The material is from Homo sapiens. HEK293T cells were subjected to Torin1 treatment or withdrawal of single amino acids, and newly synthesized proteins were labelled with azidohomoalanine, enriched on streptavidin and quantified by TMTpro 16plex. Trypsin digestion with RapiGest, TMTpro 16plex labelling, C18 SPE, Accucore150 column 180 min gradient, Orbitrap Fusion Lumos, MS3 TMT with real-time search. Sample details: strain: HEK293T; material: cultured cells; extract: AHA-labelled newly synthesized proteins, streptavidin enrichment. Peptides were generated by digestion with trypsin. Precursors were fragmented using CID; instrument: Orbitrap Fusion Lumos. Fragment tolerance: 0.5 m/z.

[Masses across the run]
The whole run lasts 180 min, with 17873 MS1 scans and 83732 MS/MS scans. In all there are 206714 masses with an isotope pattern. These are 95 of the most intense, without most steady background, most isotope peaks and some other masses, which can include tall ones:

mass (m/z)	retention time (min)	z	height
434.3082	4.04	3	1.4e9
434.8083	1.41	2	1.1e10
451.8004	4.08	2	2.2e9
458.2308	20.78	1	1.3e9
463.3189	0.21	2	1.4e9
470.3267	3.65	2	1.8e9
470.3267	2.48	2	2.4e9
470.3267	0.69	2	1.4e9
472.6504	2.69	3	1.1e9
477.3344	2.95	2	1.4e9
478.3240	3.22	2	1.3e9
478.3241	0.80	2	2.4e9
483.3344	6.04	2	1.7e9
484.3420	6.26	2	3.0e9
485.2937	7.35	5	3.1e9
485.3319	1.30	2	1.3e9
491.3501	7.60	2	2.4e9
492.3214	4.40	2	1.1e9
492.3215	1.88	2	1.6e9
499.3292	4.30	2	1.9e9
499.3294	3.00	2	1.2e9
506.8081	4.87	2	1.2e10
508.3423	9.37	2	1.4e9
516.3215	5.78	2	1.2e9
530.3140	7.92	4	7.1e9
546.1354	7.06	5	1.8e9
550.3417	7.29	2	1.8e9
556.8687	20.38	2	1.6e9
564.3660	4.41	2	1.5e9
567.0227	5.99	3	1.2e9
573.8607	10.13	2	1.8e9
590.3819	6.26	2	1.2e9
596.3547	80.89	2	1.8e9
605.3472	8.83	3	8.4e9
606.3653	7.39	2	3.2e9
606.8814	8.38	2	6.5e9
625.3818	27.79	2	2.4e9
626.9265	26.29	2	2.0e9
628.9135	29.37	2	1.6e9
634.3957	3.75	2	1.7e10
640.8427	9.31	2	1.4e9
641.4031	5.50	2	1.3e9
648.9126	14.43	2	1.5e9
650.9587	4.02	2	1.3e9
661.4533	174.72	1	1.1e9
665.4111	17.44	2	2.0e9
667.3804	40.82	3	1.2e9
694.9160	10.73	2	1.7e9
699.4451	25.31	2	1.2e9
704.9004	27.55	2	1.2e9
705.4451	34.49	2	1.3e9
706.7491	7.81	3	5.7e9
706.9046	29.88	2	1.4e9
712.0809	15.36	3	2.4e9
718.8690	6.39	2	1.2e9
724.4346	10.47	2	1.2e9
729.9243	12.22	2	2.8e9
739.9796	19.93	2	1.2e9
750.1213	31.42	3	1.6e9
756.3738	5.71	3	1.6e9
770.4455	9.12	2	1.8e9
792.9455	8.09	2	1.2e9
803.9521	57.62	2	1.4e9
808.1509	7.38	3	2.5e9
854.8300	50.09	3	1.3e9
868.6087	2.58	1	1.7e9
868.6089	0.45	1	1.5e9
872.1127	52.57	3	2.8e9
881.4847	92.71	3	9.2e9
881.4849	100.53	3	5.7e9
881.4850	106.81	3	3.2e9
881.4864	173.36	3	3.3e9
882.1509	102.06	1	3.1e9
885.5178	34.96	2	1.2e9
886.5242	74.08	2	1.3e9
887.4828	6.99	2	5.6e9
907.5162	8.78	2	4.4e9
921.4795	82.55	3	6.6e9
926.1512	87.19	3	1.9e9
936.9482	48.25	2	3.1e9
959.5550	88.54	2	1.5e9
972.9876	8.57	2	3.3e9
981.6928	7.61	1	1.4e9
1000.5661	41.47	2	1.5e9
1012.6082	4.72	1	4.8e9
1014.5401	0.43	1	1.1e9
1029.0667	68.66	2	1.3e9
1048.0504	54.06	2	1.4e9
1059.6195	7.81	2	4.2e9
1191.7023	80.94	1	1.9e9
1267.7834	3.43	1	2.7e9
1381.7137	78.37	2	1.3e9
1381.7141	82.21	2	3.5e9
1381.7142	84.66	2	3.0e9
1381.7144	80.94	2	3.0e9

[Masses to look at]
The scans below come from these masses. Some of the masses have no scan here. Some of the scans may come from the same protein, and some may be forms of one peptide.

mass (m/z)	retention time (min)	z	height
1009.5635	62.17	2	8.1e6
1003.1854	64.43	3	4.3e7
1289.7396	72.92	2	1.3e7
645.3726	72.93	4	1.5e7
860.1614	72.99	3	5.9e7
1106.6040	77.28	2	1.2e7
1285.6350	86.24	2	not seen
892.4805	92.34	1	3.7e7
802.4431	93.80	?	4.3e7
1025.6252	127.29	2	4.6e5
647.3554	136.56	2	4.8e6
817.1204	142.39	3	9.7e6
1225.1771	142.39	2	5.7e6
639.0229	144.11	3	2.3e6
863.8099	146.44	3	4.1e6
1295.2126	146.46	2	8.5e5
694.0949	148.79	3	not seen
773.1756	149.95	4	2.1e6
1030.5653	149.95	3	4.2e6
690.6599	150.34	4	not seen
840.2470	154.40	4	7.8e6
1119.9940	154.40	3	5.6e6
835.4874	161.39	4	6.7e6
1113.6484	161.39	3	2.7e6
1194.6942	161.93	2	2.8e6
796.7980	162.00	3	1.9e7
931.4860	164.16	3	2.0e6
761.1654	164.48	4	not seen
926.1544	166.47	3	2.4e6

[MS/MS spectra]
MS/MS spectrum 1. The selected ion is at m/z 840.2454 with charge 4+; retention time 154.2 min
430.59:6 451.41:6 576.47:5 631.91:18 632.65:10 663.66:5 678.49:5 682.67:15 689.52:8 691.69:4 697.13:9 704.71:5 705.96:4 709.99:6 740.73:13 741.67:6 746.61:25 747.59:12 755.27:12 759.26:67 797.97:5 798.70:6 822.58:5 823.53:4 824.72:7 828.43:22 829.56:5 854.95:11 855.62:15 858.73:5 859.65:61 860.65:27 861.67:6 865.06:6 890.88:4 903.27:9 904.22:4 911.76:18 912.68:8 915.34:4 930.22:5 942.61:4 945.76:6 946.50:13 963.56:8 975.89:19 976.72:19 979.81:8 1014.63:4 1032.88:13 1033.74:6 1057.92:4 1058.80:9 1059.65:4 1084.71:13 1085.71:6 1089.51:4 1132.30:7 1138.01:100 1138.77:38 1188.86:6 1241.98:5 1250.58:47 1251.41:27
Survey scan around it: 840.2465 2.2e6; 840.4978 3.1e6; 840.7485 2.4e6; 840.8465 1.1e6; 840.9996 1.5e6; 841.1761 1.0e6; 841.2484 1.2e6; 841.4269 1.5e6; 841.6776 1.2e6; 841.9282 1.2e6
Suggested sequence: [+304.2071]-SAILGLPQPLLELNDSPVFK[+304.2071]TVLER
Probability: 0.99
Source protein: Exportin-5 (XPO5, Q9HAV4)
Peaks accounted for: {"y9++": 697.13, "y10++": 740.73, "y12++": 854.95, "y13++": 911.76, "y15++": 1032.88, "y17++": 1138.01, "y17+++": 759.26, "y19++": 1250.58, "b3": 576.47, "b4": 689.52, "b5": 746.61, "b6": 859.65, "b8": 1084.71, "b5 isotope": 747.59, "b6 isotope": 860.65, "b8 isotope": 1085.71}

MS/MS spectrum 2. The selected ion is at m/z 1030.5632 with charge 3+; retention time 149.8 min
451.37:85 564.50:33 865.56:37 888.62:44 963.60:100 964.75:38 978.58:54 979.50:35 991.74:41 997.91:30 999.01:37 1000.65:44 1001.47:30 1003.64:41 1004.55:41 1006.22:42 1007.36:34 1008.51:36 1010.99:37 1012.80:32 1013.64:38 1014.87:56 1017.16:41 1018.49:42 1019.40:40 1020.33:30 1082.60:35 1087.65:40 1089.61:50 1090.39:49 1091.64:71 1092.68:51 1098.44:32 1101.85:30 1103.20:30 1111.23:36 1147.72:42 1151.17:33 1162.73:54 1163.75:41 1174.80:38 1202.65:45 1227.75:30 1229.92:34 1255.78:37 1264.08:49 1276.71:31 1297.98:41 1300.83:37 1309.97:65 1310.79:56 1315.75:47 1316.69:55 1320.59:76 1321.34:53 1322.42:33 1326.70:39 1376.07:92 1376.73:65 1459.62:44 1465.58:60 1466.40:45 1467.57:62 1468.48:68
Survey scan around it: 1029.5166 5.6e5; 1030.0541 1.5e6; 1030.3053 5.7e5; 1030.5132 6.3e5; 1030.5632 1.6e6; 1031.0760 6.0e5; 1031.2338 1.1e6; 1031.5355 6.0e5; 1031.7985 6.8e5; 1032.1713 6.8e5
Suggested sequence: [+304.2071]-NSVMELIANGTLNILEEENHIK[+304.2071]
Probability: 0.90
Source protein: Exportin-5 (XPO5, Q9HAV4)
Peaks accounted for: {"y1": 451.37, "y2": 564.50, "y7": 1202.65, "y8": 1315.75, "b5": 865.56, "b6": 978.58, "b7": 1091.64, "b8": 1162.73, "b9": 1276.71, "b6 isotope": 979.50, "b7 isotope": 1092.68, "b8 isotope": 1163.75}

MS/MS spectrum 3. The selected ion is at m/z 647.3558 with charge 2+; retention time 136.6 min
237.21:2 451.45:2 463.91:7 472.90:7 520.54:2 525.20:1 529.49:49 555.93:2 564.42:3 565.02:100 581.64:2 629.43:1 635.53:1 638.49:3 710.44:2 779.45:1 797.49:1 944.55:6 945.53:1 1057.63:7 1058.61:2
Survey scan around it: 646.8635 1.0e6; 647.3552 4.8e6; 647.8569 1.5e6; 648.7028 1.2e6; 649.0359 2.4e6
Suggested sequence: [+304.2071]-YLESFLAF
Probability: 0.90
Source protein: Exportin-5 (XPO5, Q9HAV4)
Peaks accounted for: {"y2": 237.21, "b3": 710.44, "b4": 797.49, "b5": 944.55, "b6": 1057.63, "b2-NH3": 564.42, "b4-H2O": 779.45, "precursor-H2O++": 638.49, "b5 isotope": 945.53, "b6 isotope": 1058.61}

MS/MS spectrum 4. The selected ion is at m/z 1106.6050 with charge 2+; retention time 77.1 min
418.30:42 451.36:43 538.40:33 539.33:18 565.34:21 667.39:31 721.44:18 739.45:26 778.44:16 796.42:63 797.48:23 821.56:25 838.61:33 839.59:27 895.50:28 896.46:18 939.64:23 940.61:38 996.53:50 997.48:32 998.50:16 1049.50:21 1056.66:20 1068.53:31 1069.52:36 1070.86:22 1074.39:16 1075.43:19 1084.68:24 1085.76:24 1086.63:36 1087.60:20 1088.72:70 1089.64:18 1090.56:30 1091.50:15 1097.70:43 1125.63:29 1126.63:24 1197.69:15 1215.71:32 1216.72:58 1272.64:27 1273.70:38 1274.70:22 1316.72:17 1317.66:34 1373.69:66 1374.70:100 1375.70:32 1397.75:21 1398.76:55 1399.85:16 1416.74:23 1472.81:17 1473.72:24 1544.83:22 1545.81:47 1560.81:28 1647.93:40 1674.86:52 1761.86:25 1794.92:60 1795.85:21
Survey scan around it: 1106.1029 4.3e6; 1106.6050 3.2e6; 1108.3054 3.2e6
Suggested sequence: [+304.2071]-LFSSVTFETVEESK[+304.2071] isolated at M+1
Probability: 0.99
Source protein: Exportin-5 (XPO5, Q9HAV4)
Peaks accounted for: {"y1": 451.36, "y2": 538.40, "y3": 667.39, "y4": 796.42, "y5": 895.50, "y6": 996.53, "y7": 1125.63, "y8": 1272.64, "y9": 1373.69, "y10": 1472.81, "b1": 418.30, "b2": 565.34, "b4": 739.45, "b5": 838.61, "b6": 939.64, "b7": 1086.63, "b8": 1215.71, "b9": 1316.72, "b11": 1544.83, "y4-H2O": 778.44, "b4-H2O": 721.44, "b8-H2O": 1197.69, "b10-H2O": 1397.75, "y4 isotope": 797.48, "y5 isotope": 896.46, "y6 isotope": 997.48, "b7 isotope": 1087.60, "y7 isotope": 1126.63}

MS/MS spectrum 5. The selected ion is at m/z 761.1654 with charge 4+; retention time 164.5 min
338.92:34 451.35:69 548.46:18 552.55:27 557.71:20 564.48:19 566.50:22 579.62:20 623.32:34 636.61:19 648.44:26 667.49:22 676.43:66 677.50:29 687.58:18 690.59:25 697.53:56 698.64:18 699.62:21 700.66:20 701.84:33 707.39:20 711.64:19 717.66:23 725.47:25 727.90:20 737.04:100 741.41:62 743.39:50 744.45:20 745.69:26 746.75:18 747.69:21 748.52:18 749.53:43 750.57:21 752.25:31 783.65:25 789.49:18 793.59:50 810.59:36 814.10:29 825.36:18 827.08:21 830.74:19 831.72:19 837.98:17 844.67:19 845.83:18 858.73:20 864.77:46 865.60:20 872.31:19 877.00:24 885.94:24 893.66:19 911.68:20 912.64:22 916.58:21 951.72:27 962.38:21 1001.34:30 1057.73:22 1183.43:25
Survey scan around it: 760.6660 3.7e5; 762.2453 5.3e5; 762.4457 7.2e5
Suggested sequence: [+304.2071]-EEIPVNDGIELLQM[+15.9949]VLNFDTK[+304.2071]
Probability: 0.90
Source protein: Exportin-5 (XPO5, Q9HAV4)
Peaks accounted for: {"y1": 451.35, "y2": 552.55, "y3": 667.49, "y12++": 885.94, "b3": 676.43, "b3++": 338.92, "b12++": 814.10, "b14++": 951.72, "b15++": 1001.34, "b16++": 1057.73, "a3": 648.44, "b3 isotope": 677.50}

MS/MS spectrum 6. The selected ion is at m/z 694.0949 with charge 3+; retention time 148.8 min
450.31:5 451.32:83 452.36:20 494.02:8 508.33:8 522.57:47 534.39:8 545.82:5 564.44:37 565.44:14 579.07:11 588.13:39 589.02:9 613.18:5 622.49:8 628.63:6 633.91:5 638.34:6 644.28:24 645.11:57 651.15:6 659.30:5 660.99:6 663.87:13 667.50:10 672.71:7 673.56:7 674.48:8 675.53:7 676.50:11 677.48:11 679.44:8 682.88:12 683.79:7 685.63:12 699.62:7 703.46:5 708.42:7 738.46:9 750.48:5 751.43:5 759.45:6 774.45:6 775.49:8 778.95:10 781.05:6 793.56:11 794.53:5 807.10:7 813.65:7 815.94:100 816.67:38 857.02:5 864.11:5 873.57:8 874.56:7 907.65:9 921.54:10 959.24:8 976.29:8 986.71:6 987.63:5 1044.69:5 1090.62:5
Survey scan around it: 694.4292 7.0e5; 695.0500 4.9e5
Suggested sequence: [+304.2071]-IGDAIVLGMITQLK[+304.2071]
Probability: 0.99
Source protein: DNA polymerase epsilon subunit 2 (POLE2, P56282)
Peaks accounted for: {"y1": 451.32, "y2": 564.44, "y4": 793.56, "b5": 774.45, "b6": 873.57, "b7": 986.71, "b8++": 522.57, "b9++": 588.13, "b13++": 815.94, "y3-H2O": 674.48, "y4-H2O": 775.49, "b9-H2O++": 579.07, "y1 isotope": 452.36, "y2 isotope": 565.44, "y4 isotope": 794.53}

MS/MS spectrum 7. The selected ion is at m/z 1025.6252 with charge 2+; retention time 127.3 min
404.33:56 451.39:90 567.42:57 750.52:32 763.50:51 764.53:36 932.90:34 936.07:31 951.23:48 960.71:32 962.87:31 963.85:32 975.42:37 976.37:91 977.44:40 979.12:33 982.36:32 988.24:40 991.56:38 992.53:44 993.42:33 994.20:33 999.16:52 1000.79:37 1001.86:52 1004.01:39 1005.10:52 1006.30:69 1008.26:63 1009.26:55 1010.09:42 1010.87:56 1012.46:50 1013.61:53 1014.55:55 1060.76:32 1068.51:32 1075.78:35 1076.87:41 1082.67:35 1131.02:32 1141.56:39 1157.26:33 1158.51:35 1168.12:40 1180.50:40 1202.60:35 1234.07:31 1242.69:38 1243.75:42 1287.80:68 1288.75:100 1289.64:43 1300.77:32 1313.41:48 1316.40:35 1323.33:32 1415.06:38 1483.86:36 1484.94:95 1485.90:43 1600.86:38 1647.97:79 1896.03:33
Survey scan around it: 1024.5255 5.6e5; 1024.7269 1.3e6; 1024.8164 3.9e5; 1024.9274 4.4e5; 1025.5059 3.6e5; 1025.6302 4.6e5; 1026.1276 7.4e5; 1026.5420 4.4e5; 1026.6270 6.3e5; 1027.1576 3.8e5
Suggested sequence: [+304.2071]-VYPVPDLLVIADK[+304.2071]
Probability: 0.99
Source protein: DNA polymerase epsilon subunit 2 (POLE2, P56282)
Peaks accounted for: {"y1": 451.39, "y4": 750.52, "y7": 1075.78, "y9": 1287.80, "y11": 1483.86, "b1": 404.33, "b2": 567.42, "b4": 763.50, "b9": 1300.77, "b11": 1484.94, "b11 isotope": 1485.90}

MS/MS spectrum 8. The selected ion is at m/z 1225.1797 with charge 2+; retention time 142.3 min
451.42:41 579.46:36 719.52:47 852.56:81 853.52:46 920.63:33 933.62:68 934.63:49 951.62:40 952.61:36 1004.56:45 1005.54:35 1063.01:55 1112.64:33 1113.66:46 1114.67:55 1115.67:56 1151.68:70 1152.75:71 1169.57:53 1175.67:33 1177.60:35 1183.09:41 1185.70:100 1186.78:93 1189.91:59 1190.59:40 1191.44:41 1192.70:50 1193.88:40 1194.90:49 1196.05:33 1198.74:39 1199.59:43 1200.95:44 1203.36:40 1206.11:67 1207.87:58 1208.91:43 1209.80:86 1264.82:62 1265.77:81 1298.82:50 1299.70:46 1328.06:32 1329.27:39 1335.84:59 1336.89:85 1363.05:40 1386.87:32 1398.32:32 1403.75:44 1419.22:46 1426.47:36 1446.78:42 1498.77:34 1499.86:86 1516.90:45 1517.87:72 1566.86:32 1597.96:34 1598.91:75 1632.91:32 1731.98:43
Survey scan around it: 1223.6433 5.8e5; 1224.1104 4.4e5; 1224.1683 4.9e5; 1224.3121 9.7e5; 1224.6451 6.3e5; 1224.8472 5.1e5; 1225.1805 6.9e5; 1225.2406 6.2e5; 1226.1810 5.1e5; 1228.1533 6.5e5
Suggested sequence: [+304.2071]-VLSDVDAFIAYVGTDQK[+304.2071]
Probability: 0.99
Source protein: Exportin-5 (XPO5, Q9HAV4)
Peaks accounted for: {"y1": 451.42, "y2": 579.46, "y5": 852.56, "y6": 951.62, "y7": 1114.67, "y8": 1185.70, "y9": 1298.82, "y11": 1516.90, "b4": 719.52, "b6": 933.62, "b7": 1004.56, "b8": 1151.68, "b9": 1264.82, "b10": 1335.84, "b12": 1597.96, "y5 isotope": 853.52, "b6 isotope": 934.63, "b7 isotope": 1005.54, "y8 isotope": 1186.78, "y9 isotope": 1299.70}

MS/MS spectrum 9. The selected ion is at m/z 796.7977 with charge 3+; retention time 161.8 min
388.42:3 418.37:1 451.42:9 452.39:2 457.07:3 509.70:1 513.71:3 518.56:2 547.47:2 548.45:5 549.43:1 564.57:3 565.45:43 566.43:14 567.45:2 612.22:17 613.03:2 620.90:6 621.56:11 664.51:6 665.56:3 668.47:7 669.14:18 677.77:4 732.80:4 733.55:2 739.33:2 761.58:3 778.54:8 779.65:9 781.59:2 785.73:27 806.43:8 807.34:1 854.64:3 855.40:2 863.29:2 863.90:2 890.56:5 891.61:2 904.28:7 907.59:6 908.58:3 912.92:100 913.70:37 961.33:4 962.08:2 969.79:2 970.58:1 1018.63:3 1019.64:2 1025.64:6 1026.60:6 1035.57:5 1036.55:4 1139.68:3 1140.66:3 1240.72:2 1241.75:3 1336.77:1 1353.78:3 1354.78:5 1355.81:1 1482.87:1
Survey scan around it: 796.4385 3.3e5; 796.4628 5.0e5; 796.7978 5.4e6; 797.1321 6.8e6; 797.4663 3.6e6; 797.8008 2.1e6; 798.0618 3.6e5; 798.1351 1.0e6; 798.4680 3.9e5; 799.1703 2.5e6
Suggested sequence: [+304.2071]-IFSFLLNTLQENVNK[+304.2071]
Probability: 0.99
Source protein: Exportin-5 (XPO5, Q9HAV4)
Peaks accounted for: {"y1": 451.42, "y3": 664.51, "y4": 778.54, "y5": 907.59, "y6": 1035.57, "b1": 418.37, "b6": 1025.64, "b7": 1139.68, "b8++": 620.90, "b9": 1353.78, "b11++": 806.43, "y4-NH3": 761.58, "y5-NH3": 890.56, "y6-NH3": 1018.63, "b4-H2O": 781.59, "b8-H2O++": 612.22, "b9-H2O++": 668.47, "y2 or b2": 565.45, "y13++ or b13++": 912.92, "y1 isotope": 452.39, "y3 isotope": 665.56, "y5-NH3 isotope": 891.61, "y5 isotope": 908.58, "y6-NH3 isotope": 1019.64}

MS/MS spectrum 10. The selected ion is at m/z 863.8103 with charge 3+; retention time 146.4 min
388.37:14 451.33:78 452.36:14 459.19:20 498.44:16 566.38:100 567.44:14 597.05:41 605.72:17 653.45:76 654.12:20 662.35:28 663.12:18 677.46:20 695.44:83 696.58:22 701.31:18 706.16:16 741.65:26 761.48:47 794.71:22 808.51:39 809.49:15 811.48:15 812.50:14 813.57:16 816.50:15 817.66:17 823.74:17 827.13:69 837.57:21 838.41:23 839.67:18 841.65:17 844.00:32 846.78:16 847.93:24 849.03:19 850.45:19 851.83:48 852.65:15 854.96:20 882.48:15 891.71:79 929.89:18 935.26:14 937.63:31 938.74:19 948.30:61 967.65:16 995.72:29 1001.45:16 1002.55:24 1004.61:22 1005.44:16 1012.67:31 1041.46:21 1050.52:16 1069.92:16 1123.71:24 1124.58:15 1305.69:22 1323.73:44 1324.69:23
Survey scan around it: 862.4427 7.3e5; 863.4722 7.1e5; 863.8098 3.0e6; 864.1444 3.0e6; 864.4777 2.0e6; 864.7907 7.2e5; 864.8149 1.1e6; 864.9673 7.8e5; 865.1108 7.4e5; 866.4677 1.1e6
Suggested sequence: [+304.2071]-YLTEALQSISELELEDK[+304.2071]
Probability: 0.99
Source protein: DNA polymerase epsilon subunit 2 (POLE2, P56282)
Peaks accounted for: {"y1": 451.33, "y2": 566.38, "y3": 695.44, "y4": 808.51, "y5": 937.63, "y6": 1050.52, "y12++": 854.96, "b4": 811.48, "b5": 882.48, "b6": 995.72, "b7": 1123.71, "b9": 1323.73, "b9++": 662.35, "b10++": 706.16, "b12++": 827.13, "b13++": 891.71, "b14++": 948.30, "b15++": 1012.67, "y3-H2O": 677.46, "b8-H2O++": 597.05, "b9-H2O++": 653.45, "b11-H2O++": 761.48, "a6": 967.65, "y1 isotope": 452.36, "y2 isotope": 567.44, "y3 isotope": 696.58, "y4 isotope": 809.49, "y5 isotope": 938.74, "b7 isotope": 1124.58, "b9 isotope": 1324.69}

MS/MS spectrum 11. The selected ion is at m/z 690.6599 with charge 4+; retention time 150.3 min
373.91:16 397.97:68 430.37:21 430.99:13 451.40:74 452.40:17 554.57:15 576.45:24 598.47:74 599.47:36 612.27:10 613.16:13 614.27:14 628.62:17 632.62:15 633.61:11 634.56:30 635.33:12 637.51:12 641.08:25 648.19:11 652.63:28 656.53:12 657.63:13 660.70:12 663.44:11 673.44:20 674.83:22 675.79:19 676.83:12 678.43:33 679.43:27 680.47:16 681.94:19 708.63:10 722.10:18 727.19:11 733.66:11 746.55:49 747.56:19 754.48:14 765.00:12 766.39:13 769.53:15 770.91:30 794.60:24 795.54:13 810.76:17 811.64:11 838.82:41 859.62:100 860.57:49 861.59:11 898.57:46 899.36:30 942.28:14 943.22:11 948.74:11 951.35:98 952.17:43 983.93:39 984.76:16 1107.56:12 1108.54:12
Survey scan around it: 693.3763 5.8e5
Compared with scan 1, this peptide measures about 598.34 Da lighter. Recurring here: scan 1's b3, b5 and b6. Shifted by that mass, divided by the ion's charge: scan 1's y9++ to 397.97 (y4++ here), y15++ to 733.66 (y10++ here), y17++ to 838.82 (y12++ here), y19++ to 951.35 (y14++ here).
Suggested sequence: [+304.2071]-SAILGLPQPLLELNDSPVFK[+304.2071]
Probability: 0.99
Source protein: Exportin-5 (XPO5, Q9HAV4)
Peaks accounted for: {"y1": 451.40, "y2": 598.47, "y4": 794.60, "y4++": 397.97, "y10++": 733.66, "y12++": 838.82, "y14++": 951.35, "b3": 576.45, "b5": 746.55, "b6": 859.62, "b10++": 648.19, "b16++": 983.93, "y1 isotope": 452.40, "y2 isotope": 599.47, "b5 isotope": 747.56, "y4 isotope": 795.54, "b6 isotope": 860.57}

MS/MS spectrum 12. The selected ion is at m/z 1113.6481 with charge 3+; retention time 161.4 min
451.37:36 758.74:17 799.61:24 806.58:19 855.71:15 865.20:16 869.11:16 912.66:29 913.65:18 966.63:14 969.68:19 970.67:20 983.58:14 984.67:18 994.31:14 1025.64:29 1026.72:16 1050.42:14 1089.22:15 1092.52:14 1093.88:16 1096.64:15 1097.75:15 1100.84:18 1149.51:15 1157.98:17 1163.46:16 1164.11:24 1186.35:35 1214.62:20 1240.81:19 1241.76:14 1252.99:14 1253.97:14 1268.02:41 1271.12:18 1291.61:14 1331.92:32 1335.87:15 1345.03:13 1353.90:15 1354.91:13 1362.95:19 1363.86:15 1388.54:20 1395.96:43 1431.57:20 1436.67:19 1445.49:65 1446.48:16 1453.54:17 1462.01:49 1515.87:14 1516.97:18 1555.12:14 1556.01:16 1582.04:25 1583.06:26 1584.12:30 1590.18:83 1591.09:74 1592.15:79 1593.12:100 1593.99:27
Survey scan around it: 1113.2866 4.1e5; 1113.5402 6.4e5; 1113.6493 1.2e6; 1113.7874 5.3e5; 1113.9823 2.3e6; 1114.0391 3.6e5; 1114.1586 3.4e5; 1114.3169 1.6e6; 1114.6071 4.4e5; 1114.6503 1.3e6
Against scan 9, this peptide measures about 950.55 Da heavier. Recurring here: that scan's b6, b9 and y1.
Suggested sequence: [+304.2071]-IFSFLLNTLQENVNK[+304.2071]YQQVK[+304.2071]
Probability: 0.99
Source protein: Exportin-5 (XPO5, Q9HAV4)
Peaks accounted for: {"y1": 451.37, "y4": 806.58, "y5": 969.68, "y7": 1515.87, "y7++": 758.74, "y9++": 865.20, "y12++": 1050.42, "y13++": 1100.84, "y14++": 1157.98, "y15++": 1214.62, "y16++": 1271.12, "b4": 799.61, "b5": 912.66, "b6": 1025.64, "b8": 1240.81, "b9": 1353.90, "y11-H2O++": 984.67, "b5 isotope": 913.65, "b6 isotope": 1026.72, "b8 isotope": 1241.76, "b9 isotope": 1354.91}

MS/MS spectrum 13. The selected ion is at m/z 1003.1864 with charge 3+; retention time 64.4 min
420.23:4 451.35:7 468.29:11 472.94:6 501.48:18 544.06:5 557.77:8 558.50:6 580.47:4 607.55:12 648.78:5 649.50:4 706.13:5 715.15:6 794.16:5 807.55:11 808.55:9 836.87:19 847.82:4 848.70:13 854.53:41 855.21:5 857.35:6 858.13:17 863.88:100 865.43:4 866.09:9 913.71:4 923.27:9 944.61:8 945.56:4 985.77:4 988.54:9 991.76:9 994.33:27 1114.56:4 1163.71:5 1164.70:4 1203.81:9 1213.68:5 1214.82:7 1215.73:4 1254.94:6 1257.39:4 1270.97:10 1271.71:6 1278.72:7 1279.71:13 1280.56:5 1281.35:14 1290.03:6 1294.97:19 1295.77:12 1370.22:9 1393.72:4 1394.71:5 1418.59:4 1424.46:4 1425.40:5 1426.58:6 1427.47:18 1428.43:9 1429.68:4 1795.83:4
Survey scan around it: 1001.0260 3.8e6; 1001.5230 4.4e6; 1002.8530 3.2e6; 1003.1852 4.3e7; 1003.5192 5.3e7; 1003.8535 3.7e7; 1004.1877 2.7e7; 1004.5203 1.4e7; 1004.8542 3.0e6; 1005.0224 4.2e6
Suggested sequence: [+304.2071]-YPIEHGIVTNWDDM[+15.9949]EK[+304.2071]IWH
Probability: 0.50
Not ruled out: [+304.2071]-YPIEHGIVTNWDDMEK[+304.2071]IWH[+15.9949] (0.30); [+304.2071]-YPIEHGIVTNWDDMEK[+304.2071]IW[+15.9949]H (0.20)
The peaks do not settle the modification site.
Source protein: Actin, cytoplasmic 2 (ACTG1, P63261) (or a close relative)
Peaks accounted for (top candidate): {"y6": 1163.71, "y7": 1278.72, "y8": 1393.72, "y18++": 1270.97, "b1": 468.29, "b4": 807.55, "b5": 944.61, "b5++": 472.94, "b6++": 501.48, "b7": 1114.56, "b7++": 557.77, "b8": 1213.68, "b8++": 607.55, "b10++": 715.15, "b12++": 865.43, "b13++": 923.27, "b5 isotope": 945.56, "y6 isotope": 1164.70}

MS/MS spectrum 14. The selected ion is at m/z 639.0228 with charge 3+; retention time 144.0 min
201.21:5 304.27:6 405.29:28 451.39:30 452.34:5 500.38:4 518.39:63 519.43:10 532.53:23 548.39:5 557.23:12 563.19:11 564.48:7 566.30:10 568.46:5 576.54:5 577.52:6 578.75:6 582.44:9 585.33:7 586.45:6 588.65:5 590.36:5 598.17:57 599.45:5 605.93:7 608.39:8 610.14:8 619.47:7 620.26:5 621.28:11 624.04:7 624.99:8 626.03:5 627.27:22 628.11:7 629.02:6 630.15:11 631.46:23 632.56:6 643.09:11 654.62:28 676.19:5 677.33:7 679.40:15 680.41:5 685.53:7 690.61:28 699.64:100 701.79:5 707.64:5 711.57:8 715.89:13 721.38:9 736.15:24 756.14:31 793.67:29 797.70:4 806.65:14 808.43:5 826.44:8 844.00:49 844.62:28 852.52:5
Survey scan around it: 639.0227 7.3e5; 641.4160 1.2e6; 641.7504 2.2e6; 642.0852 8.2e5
Suggested sequence: DLTDYLMK[+304.2071]ILTER
Probability: 0.99
Source protein: Actin, cytoplasmic 2 (ACTG1, P63261) (or a close relative)
Peaks accounted for: {"y2": 304.27, "y3": 405.29, "y4": 518.39, "y5": 631.46, "y6++": 532.53, "y7++": 598.17, "y8++": 654.62, "y9++": 736.15, "y10++": 793.67, "y11++": 844.00, "y11+++": 563.19, "b5": 608.39, "b6": 721.38, "b7": 852.52, "b8++": 643.09, "b9++": 699.64, "b10++": 756.14, "b11++": 806.65, "y4-H2O": 500.38, "b5-H2O": 590.36, "b9-H2O++": 690.61, "a2": 201.21, "y4 isotope": 519.43, "y5 isotope": 632.56}

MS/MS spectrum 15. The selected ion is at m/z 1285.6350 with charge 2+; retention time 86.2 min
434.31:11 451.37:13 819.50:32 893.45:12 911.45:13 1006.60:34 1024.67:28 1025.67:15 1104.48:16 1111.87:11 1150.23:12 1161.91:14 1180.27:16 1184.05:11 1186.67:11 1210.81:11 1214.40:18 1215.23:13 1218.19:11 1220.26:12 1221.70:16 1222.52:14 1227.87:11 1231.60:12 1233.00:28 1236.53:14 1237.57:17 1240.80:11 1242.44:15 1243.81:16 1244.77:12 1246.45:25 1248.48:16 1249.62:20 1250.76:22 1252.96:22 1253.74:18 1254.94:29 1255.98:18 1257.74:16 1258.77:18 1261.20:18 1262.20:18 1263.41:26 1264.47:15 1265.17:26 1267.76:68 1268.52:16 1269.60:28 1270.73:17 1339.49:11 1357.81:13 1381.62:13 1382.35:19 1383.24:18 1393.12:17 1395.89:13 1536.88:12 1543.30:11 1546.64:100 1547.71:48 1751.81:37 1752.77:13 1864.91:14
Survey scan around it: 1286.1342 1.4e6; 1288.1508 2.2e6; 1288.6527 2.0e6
Suggested sequence: [+304.2071]-EVFGSSLPSNWQDISLEDSR
Probability: 0.90
Source protein: Large ribosomal subunit protein mL50 (MRPL50, Q8N5N7)
Peaks accounted for: {"y7": 819.50, "y10": 1248.48, "y13": 1546.64, "b1": 434.31, "b6": 911.45, "b7": 1024.67, "b13": 1751.81, "b14": 1864.91, "y10-NH3": 1231.60, "b6-H2O": 893.45, "b7-H2O": 1006.60, "b7 isotope": 1025.67, "y13 isotope": 1547.71, "b13 isotope": 1752.77}

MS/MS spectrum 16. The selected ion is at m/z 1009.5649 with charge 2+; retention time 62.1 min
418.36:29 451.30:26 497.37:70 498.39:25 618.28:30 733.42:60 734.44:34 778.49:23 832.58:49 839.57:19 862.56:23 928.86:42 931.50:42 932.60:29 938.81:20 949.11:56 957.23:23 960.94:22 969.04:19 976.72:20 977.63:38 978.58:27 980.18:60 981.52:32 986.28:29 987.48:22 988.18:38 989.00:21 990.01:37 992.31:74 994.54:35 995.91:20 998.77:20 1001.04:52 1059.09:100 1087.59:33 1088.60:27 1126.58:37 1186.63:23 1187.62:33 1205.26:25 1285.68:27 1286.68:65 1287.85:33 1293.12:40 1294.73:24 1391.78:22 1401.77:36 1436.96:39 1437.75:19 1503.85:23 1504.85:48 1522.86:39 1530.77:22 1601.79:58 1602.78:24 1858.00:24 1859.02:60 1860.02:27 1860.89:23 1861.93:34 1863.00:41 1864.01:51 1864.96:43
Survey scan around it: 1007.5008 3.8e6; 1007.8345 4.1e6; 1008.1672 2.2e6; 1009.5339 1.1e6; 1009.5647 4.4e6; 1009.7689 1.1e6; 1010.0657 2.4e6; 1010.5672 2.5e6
Suggested sequence: [+304.2071]-LAEDVVTFQTLPPQR
Probability: 0.99
Source protein: Exportin-5 (XPO5, Q9HAV4)
Peaks accounted for: {"y4": 497.37, "y7": 839.57, "y8": 986.28, "y9": 1087.59, "y10": 1186.63, "y11": 1285.68, "b1": 418.36, "b3": 618.28, "b4": 733.42, "b5": 832.58, "b6": 931.50, "b10-NH3": 1391.78, "b11-H2O": 1503.85, "precursor-H2O++": 1001.04, "y4 isotope": 498.39, "b4 isotope": 734.44, "b6 isotope": 932.60, "y8 isotope": 987.48, "y9 isotope": 1088.60}

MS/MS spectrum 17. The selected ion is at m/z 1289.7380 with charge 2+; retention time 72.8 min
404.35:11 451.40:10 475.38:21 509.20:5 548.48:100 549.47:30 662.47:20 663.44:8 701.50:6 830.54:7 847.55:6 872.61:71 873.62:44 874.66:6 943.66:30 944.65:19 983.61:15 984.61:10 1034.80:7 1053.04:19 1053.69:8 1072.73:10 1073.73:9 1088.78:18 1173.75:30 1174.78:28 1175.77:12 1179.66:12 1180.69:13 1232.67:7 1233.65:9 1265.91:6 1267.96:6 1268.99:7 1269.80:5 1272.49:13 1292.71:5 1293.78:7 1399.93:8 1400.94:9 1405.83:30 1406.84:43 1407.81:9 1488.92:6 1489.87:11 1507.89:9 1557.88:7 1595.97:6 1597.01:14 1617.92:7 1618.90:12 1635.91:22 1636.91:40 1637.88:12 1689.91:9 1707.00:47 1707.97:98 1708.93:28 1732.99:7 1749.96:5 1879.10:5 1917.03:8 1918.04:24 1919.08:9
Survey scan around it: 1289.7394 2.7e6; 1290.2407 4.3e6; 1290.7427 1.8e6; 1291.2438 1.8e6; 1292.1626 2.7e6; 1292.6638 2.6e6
Suggested sequence: [+304.2071]-VAPEEH[+15.9949]PVLLTEAPLNPK[+304.2071]
Probability: 0.90
Source protein: Actin, cytoplasmic 2 (ACTG1, P63261) (or a close relative)
Peaks accounted for: {"y1": 451.40, "y2": 548.48, "y3": 662.47, "y5": 872.61, "y6": 943.66, "y7": 1072.73, "y8": 1173.75, "y10": 1399.93, "y12": 1595.97, "b1": 404.35, "b2": 475.38, "b4": 701.50, "b5": 830.54, "b6": 983.61, "b8": 1179.66, "b9": 1292.71, "b10": 1405.83, "b12": 1635.91, "b13": 1707.00, "b15": 1917.03, "b11-H2O": 1488.92, "b12-H2O": 1617.92, "y2 isotope": 549.47, "y3 isotope": 663.44, "y5 isotope": 873.62, "y6 isotope": 944.65, "b6 isotope": 984.61, "y8 isotope": 1174.78}

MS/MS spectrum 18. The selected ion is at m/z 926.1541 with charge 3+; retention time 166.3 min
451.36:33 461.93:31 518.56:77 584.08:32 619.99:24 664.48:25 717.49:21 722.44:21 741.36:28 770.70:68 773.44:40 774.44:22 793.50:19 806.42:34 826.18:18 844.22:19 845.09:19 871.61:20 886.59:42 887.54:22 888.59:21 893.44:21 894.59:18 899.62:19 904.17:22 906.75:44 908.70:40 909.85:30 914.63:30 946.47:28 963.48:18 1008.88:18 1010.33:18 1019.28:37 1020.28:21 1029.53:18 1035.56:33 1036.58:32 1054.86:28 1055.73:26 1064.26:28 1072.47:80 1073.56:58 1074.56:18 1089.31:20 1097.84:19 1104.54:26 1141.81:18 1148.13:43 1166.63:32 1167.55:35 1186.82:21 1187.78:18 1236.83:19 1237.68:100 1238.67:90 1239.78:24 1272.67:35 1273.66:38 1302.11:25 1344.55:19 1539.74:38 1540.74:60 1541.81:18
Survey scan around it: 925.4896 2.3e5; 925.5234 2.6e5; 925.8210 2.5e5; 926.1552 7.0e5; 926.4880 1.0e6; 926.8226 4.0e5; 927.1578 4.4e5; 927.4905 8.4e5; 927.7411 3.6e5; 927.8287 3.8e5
Suggested sequence: [+304.2071]-VFLEELMAPVASIWLSQDMHR
Probability: 0.99
Source protein: Exportin-5 (XPO5, Q9HAV4)
Peaks accounted for: {"y6": 773.44, "y7": 886.59, "y8": 1072.47, "y10": 1272.67, "y13": 1539.74, "y13++": 770.70, "y15++": 871.61, "b3": 664.48, "b4": 793.50, "b6": 1035.56, "b7": 1166.63, "b8": 1237.68, "b10++": 717.49, "b14++": 946.47, "b18++": 1167.55, "b20++": 1302.11, "y19-H2O++": 1104.54, "y6 isotope": 774.44, "y7 isotope": 887.54, "y8 isotope": 1073.56, "b8 isotope": 1238.67}

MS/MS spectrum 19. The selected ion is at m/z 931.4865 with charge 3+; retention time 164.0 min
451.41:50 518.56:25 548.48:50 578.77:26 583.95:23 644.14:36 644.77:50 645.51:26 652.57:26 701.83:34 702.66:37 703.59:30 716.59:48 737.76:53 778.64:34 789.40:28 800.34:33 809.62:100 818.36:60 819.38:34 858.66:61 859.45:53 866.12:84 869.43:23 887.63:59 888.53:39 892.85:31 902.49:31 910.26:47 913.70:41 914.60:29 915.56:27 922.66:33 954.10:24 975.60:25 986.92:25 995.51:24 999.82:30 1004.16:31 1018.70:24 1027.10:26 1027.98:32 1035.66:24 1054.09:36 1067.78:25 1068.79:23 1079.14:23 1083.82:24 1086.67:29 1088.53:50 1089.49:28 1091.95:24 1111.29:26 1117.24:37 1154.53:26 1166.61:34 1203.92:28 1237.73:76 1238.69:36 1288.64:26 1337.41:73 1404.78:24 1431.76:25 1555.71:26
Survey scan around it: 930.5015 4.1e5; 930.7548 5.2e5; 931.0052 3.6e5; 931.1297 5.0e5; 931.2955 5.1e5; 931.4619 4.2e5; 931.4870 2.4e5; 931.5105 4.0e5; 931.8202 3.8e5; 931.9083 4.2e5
Compared with scan 18, this peptide measures about 16.00 Da heavier. The peaks in common include scan 18's b6, b7 and b8. Shifted by that mass: that scan's y6 to 789.40, y7 to 902.49, y8 to 1088.53, y10 to 1288.64, y13 to 1555.71.
Suggested sequence: [+304.2071]-VFLEELMAPVASIWLSQDM[+15.9949]HR
Probability: 0.90
Source protein: Exportin-5 (XPO5, Q9HAV4)
Peaks accounted for: {"y6": 789.40, "y7": 902.49, "y8": 1088.53, "y10": 1288.64, "y10++": 644.77, "y13": 1555.71, "y13++": 778.64, "b5": 922.66, "b6": 1035.66, "b6++": 518.56, "b7": 1166.61, "b7++": 583.95, "b8": 1237.73, "y8 isotope": 1089.49, "b8 isotope": 1238.69}

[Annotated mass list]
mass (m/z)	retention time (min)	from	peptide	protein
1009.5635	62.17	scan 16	[+304.2071]-LAEDVVTFQTLPPQR	XPO5
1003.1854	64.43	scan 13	[+304.2071]-YPIEHGIVTNWDDM[+15.9949]EK[+304.2071]IWH (site uncertain)	ACTG1 (or a close relative)
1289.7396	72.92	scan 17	[+304.2071]-VAPEEH[+15.9949]PVLLTEAPLNPK[+304.2071]	ACTG1 (or a close relative)
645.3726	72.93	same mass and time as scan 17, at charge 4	[+304.2071]-VAPEEH[+15.9949]PVLLTEAPLNPK[+304.2071]	ACTG1 (or a close relative)
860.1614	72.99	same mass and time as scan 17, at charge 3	[+304.2071]-VAPEEH[+15.9949]PVLLTEAPLNPK[+304.2071]	ACTG1 (or a close relative)
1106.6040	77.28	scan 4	[+304.2071]-LFSSVTFETVEESK[+304.2071] isolated at M+1	XPO5
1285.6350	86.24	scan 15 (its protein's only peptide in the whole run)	[+304.2071]-EVFGSSLPSNWQDISLEDSR	MRPL50 (rests on one peptide)
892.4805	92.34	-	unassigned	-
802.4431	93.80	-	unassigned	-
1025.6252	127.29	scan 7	[+304.2071]-VYPVPDLLVIADK[+304.2071]	POLE2
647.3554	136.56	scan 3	[+304.2071]-YLESFLAF	XPO5
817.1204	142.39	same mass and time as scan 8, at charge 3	[+304.2071]-VLSDVDAFIAYVGTDQK[+304.2071]	XPO5
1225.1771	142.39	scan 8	[+304.2071]-VLSDVDAFIAYVGTDQK[+304.2071]	XPO5
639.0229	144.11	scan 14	DLTDYLMK[+304.2071]ILTER	ACTG1 (or a close relative)
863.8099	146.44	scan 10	[+304.2071]-YLTEALQSISELELEDK[+304.2071]	POLE2
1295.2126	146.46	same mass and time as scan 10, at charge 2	[+304.2071]-YLTEALQSISELELEDK[+304.2071]	POLE2
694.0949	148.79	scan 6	[+304.2071]-IGDAIVLGMITQLK[+304.2071]	POLE2
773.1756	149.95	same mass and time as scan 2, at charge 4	[+304.2071]-NSVMELIANGTLNILEEENHIK[+304.2071]	XPO5
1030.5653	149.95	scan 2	[+304.2071]-NSVMELIANGTLNILEEENHIK[+304.2071]	XPO5
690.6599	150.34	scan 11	[+304.2071]-SAILGLPQPLLELNDSPVFK[+304.2071]	XPO5
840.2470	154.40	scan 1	[+304.2071]-SAILGLPQPLLELNDSPVFK[+304.2071]TVLER	XPO5
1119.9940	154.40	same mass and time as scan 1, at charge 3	[+304.2071]-SAILGLPQPLLELNDSPVFK[+304.2071]TVLER	XPO5
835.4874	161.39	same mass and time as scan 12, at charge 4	[+304.2071]-IFSFLLNTLQENVNK[+304.2071]YQQVK[+304.2071]	XPO5
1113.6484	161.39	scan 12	[+304.2071]-IFSFLLNTLQENVNK[+304.2071]YQQVK[+304.2071]	XPO5
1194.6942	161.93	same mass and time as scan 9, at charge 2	[+304.2071]-IFSFLLNTLQENVNK[+304.2071]	XPO5
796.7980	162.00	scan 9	[+304.2071]-IFSFLLNTLQENVNK[+304.2071]	XPO5
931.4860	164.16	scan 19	[+304.2071]-VFLEELMAPVASIWLSQDM[+15.9949]HR	XPO5
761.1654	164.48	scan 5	[+304.2071]-EEIPVNDGIELLQM[+15.9949]VLNFDTK[+304.2071]	XPO5
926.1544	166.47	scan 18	[+304.2071]-VFLEELMAPVASIWLSQDMHR	XPO5

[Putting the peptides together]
- Scans 1, 2, 3, 4, 5, 8, 9, 11, 12, 16, 18 and 19: 11 peptides of Exportin-5 (XPO5, Q9HAV4). These scans cover residues 92-113, 160-174, 189-208, 352-359, 524-544, 577-590, 667-704 and 811-835 of its 1204 residues.
- Scans 6, 7 and 10: 3 peptides of DNA polymerase epsilon subunit 2 (POLE2, P56282). These scans cover residues 28-44, 178-191 and 471-483 of its 527 residues.
- Scans 13, 14 and 17: 3 peptides of Actin, cytoplasmic 2 (ACTG1, P63261). These scans cover residues 69-87, 96-113 and 184-196 of its 375 residues. Each could also come from a close relative.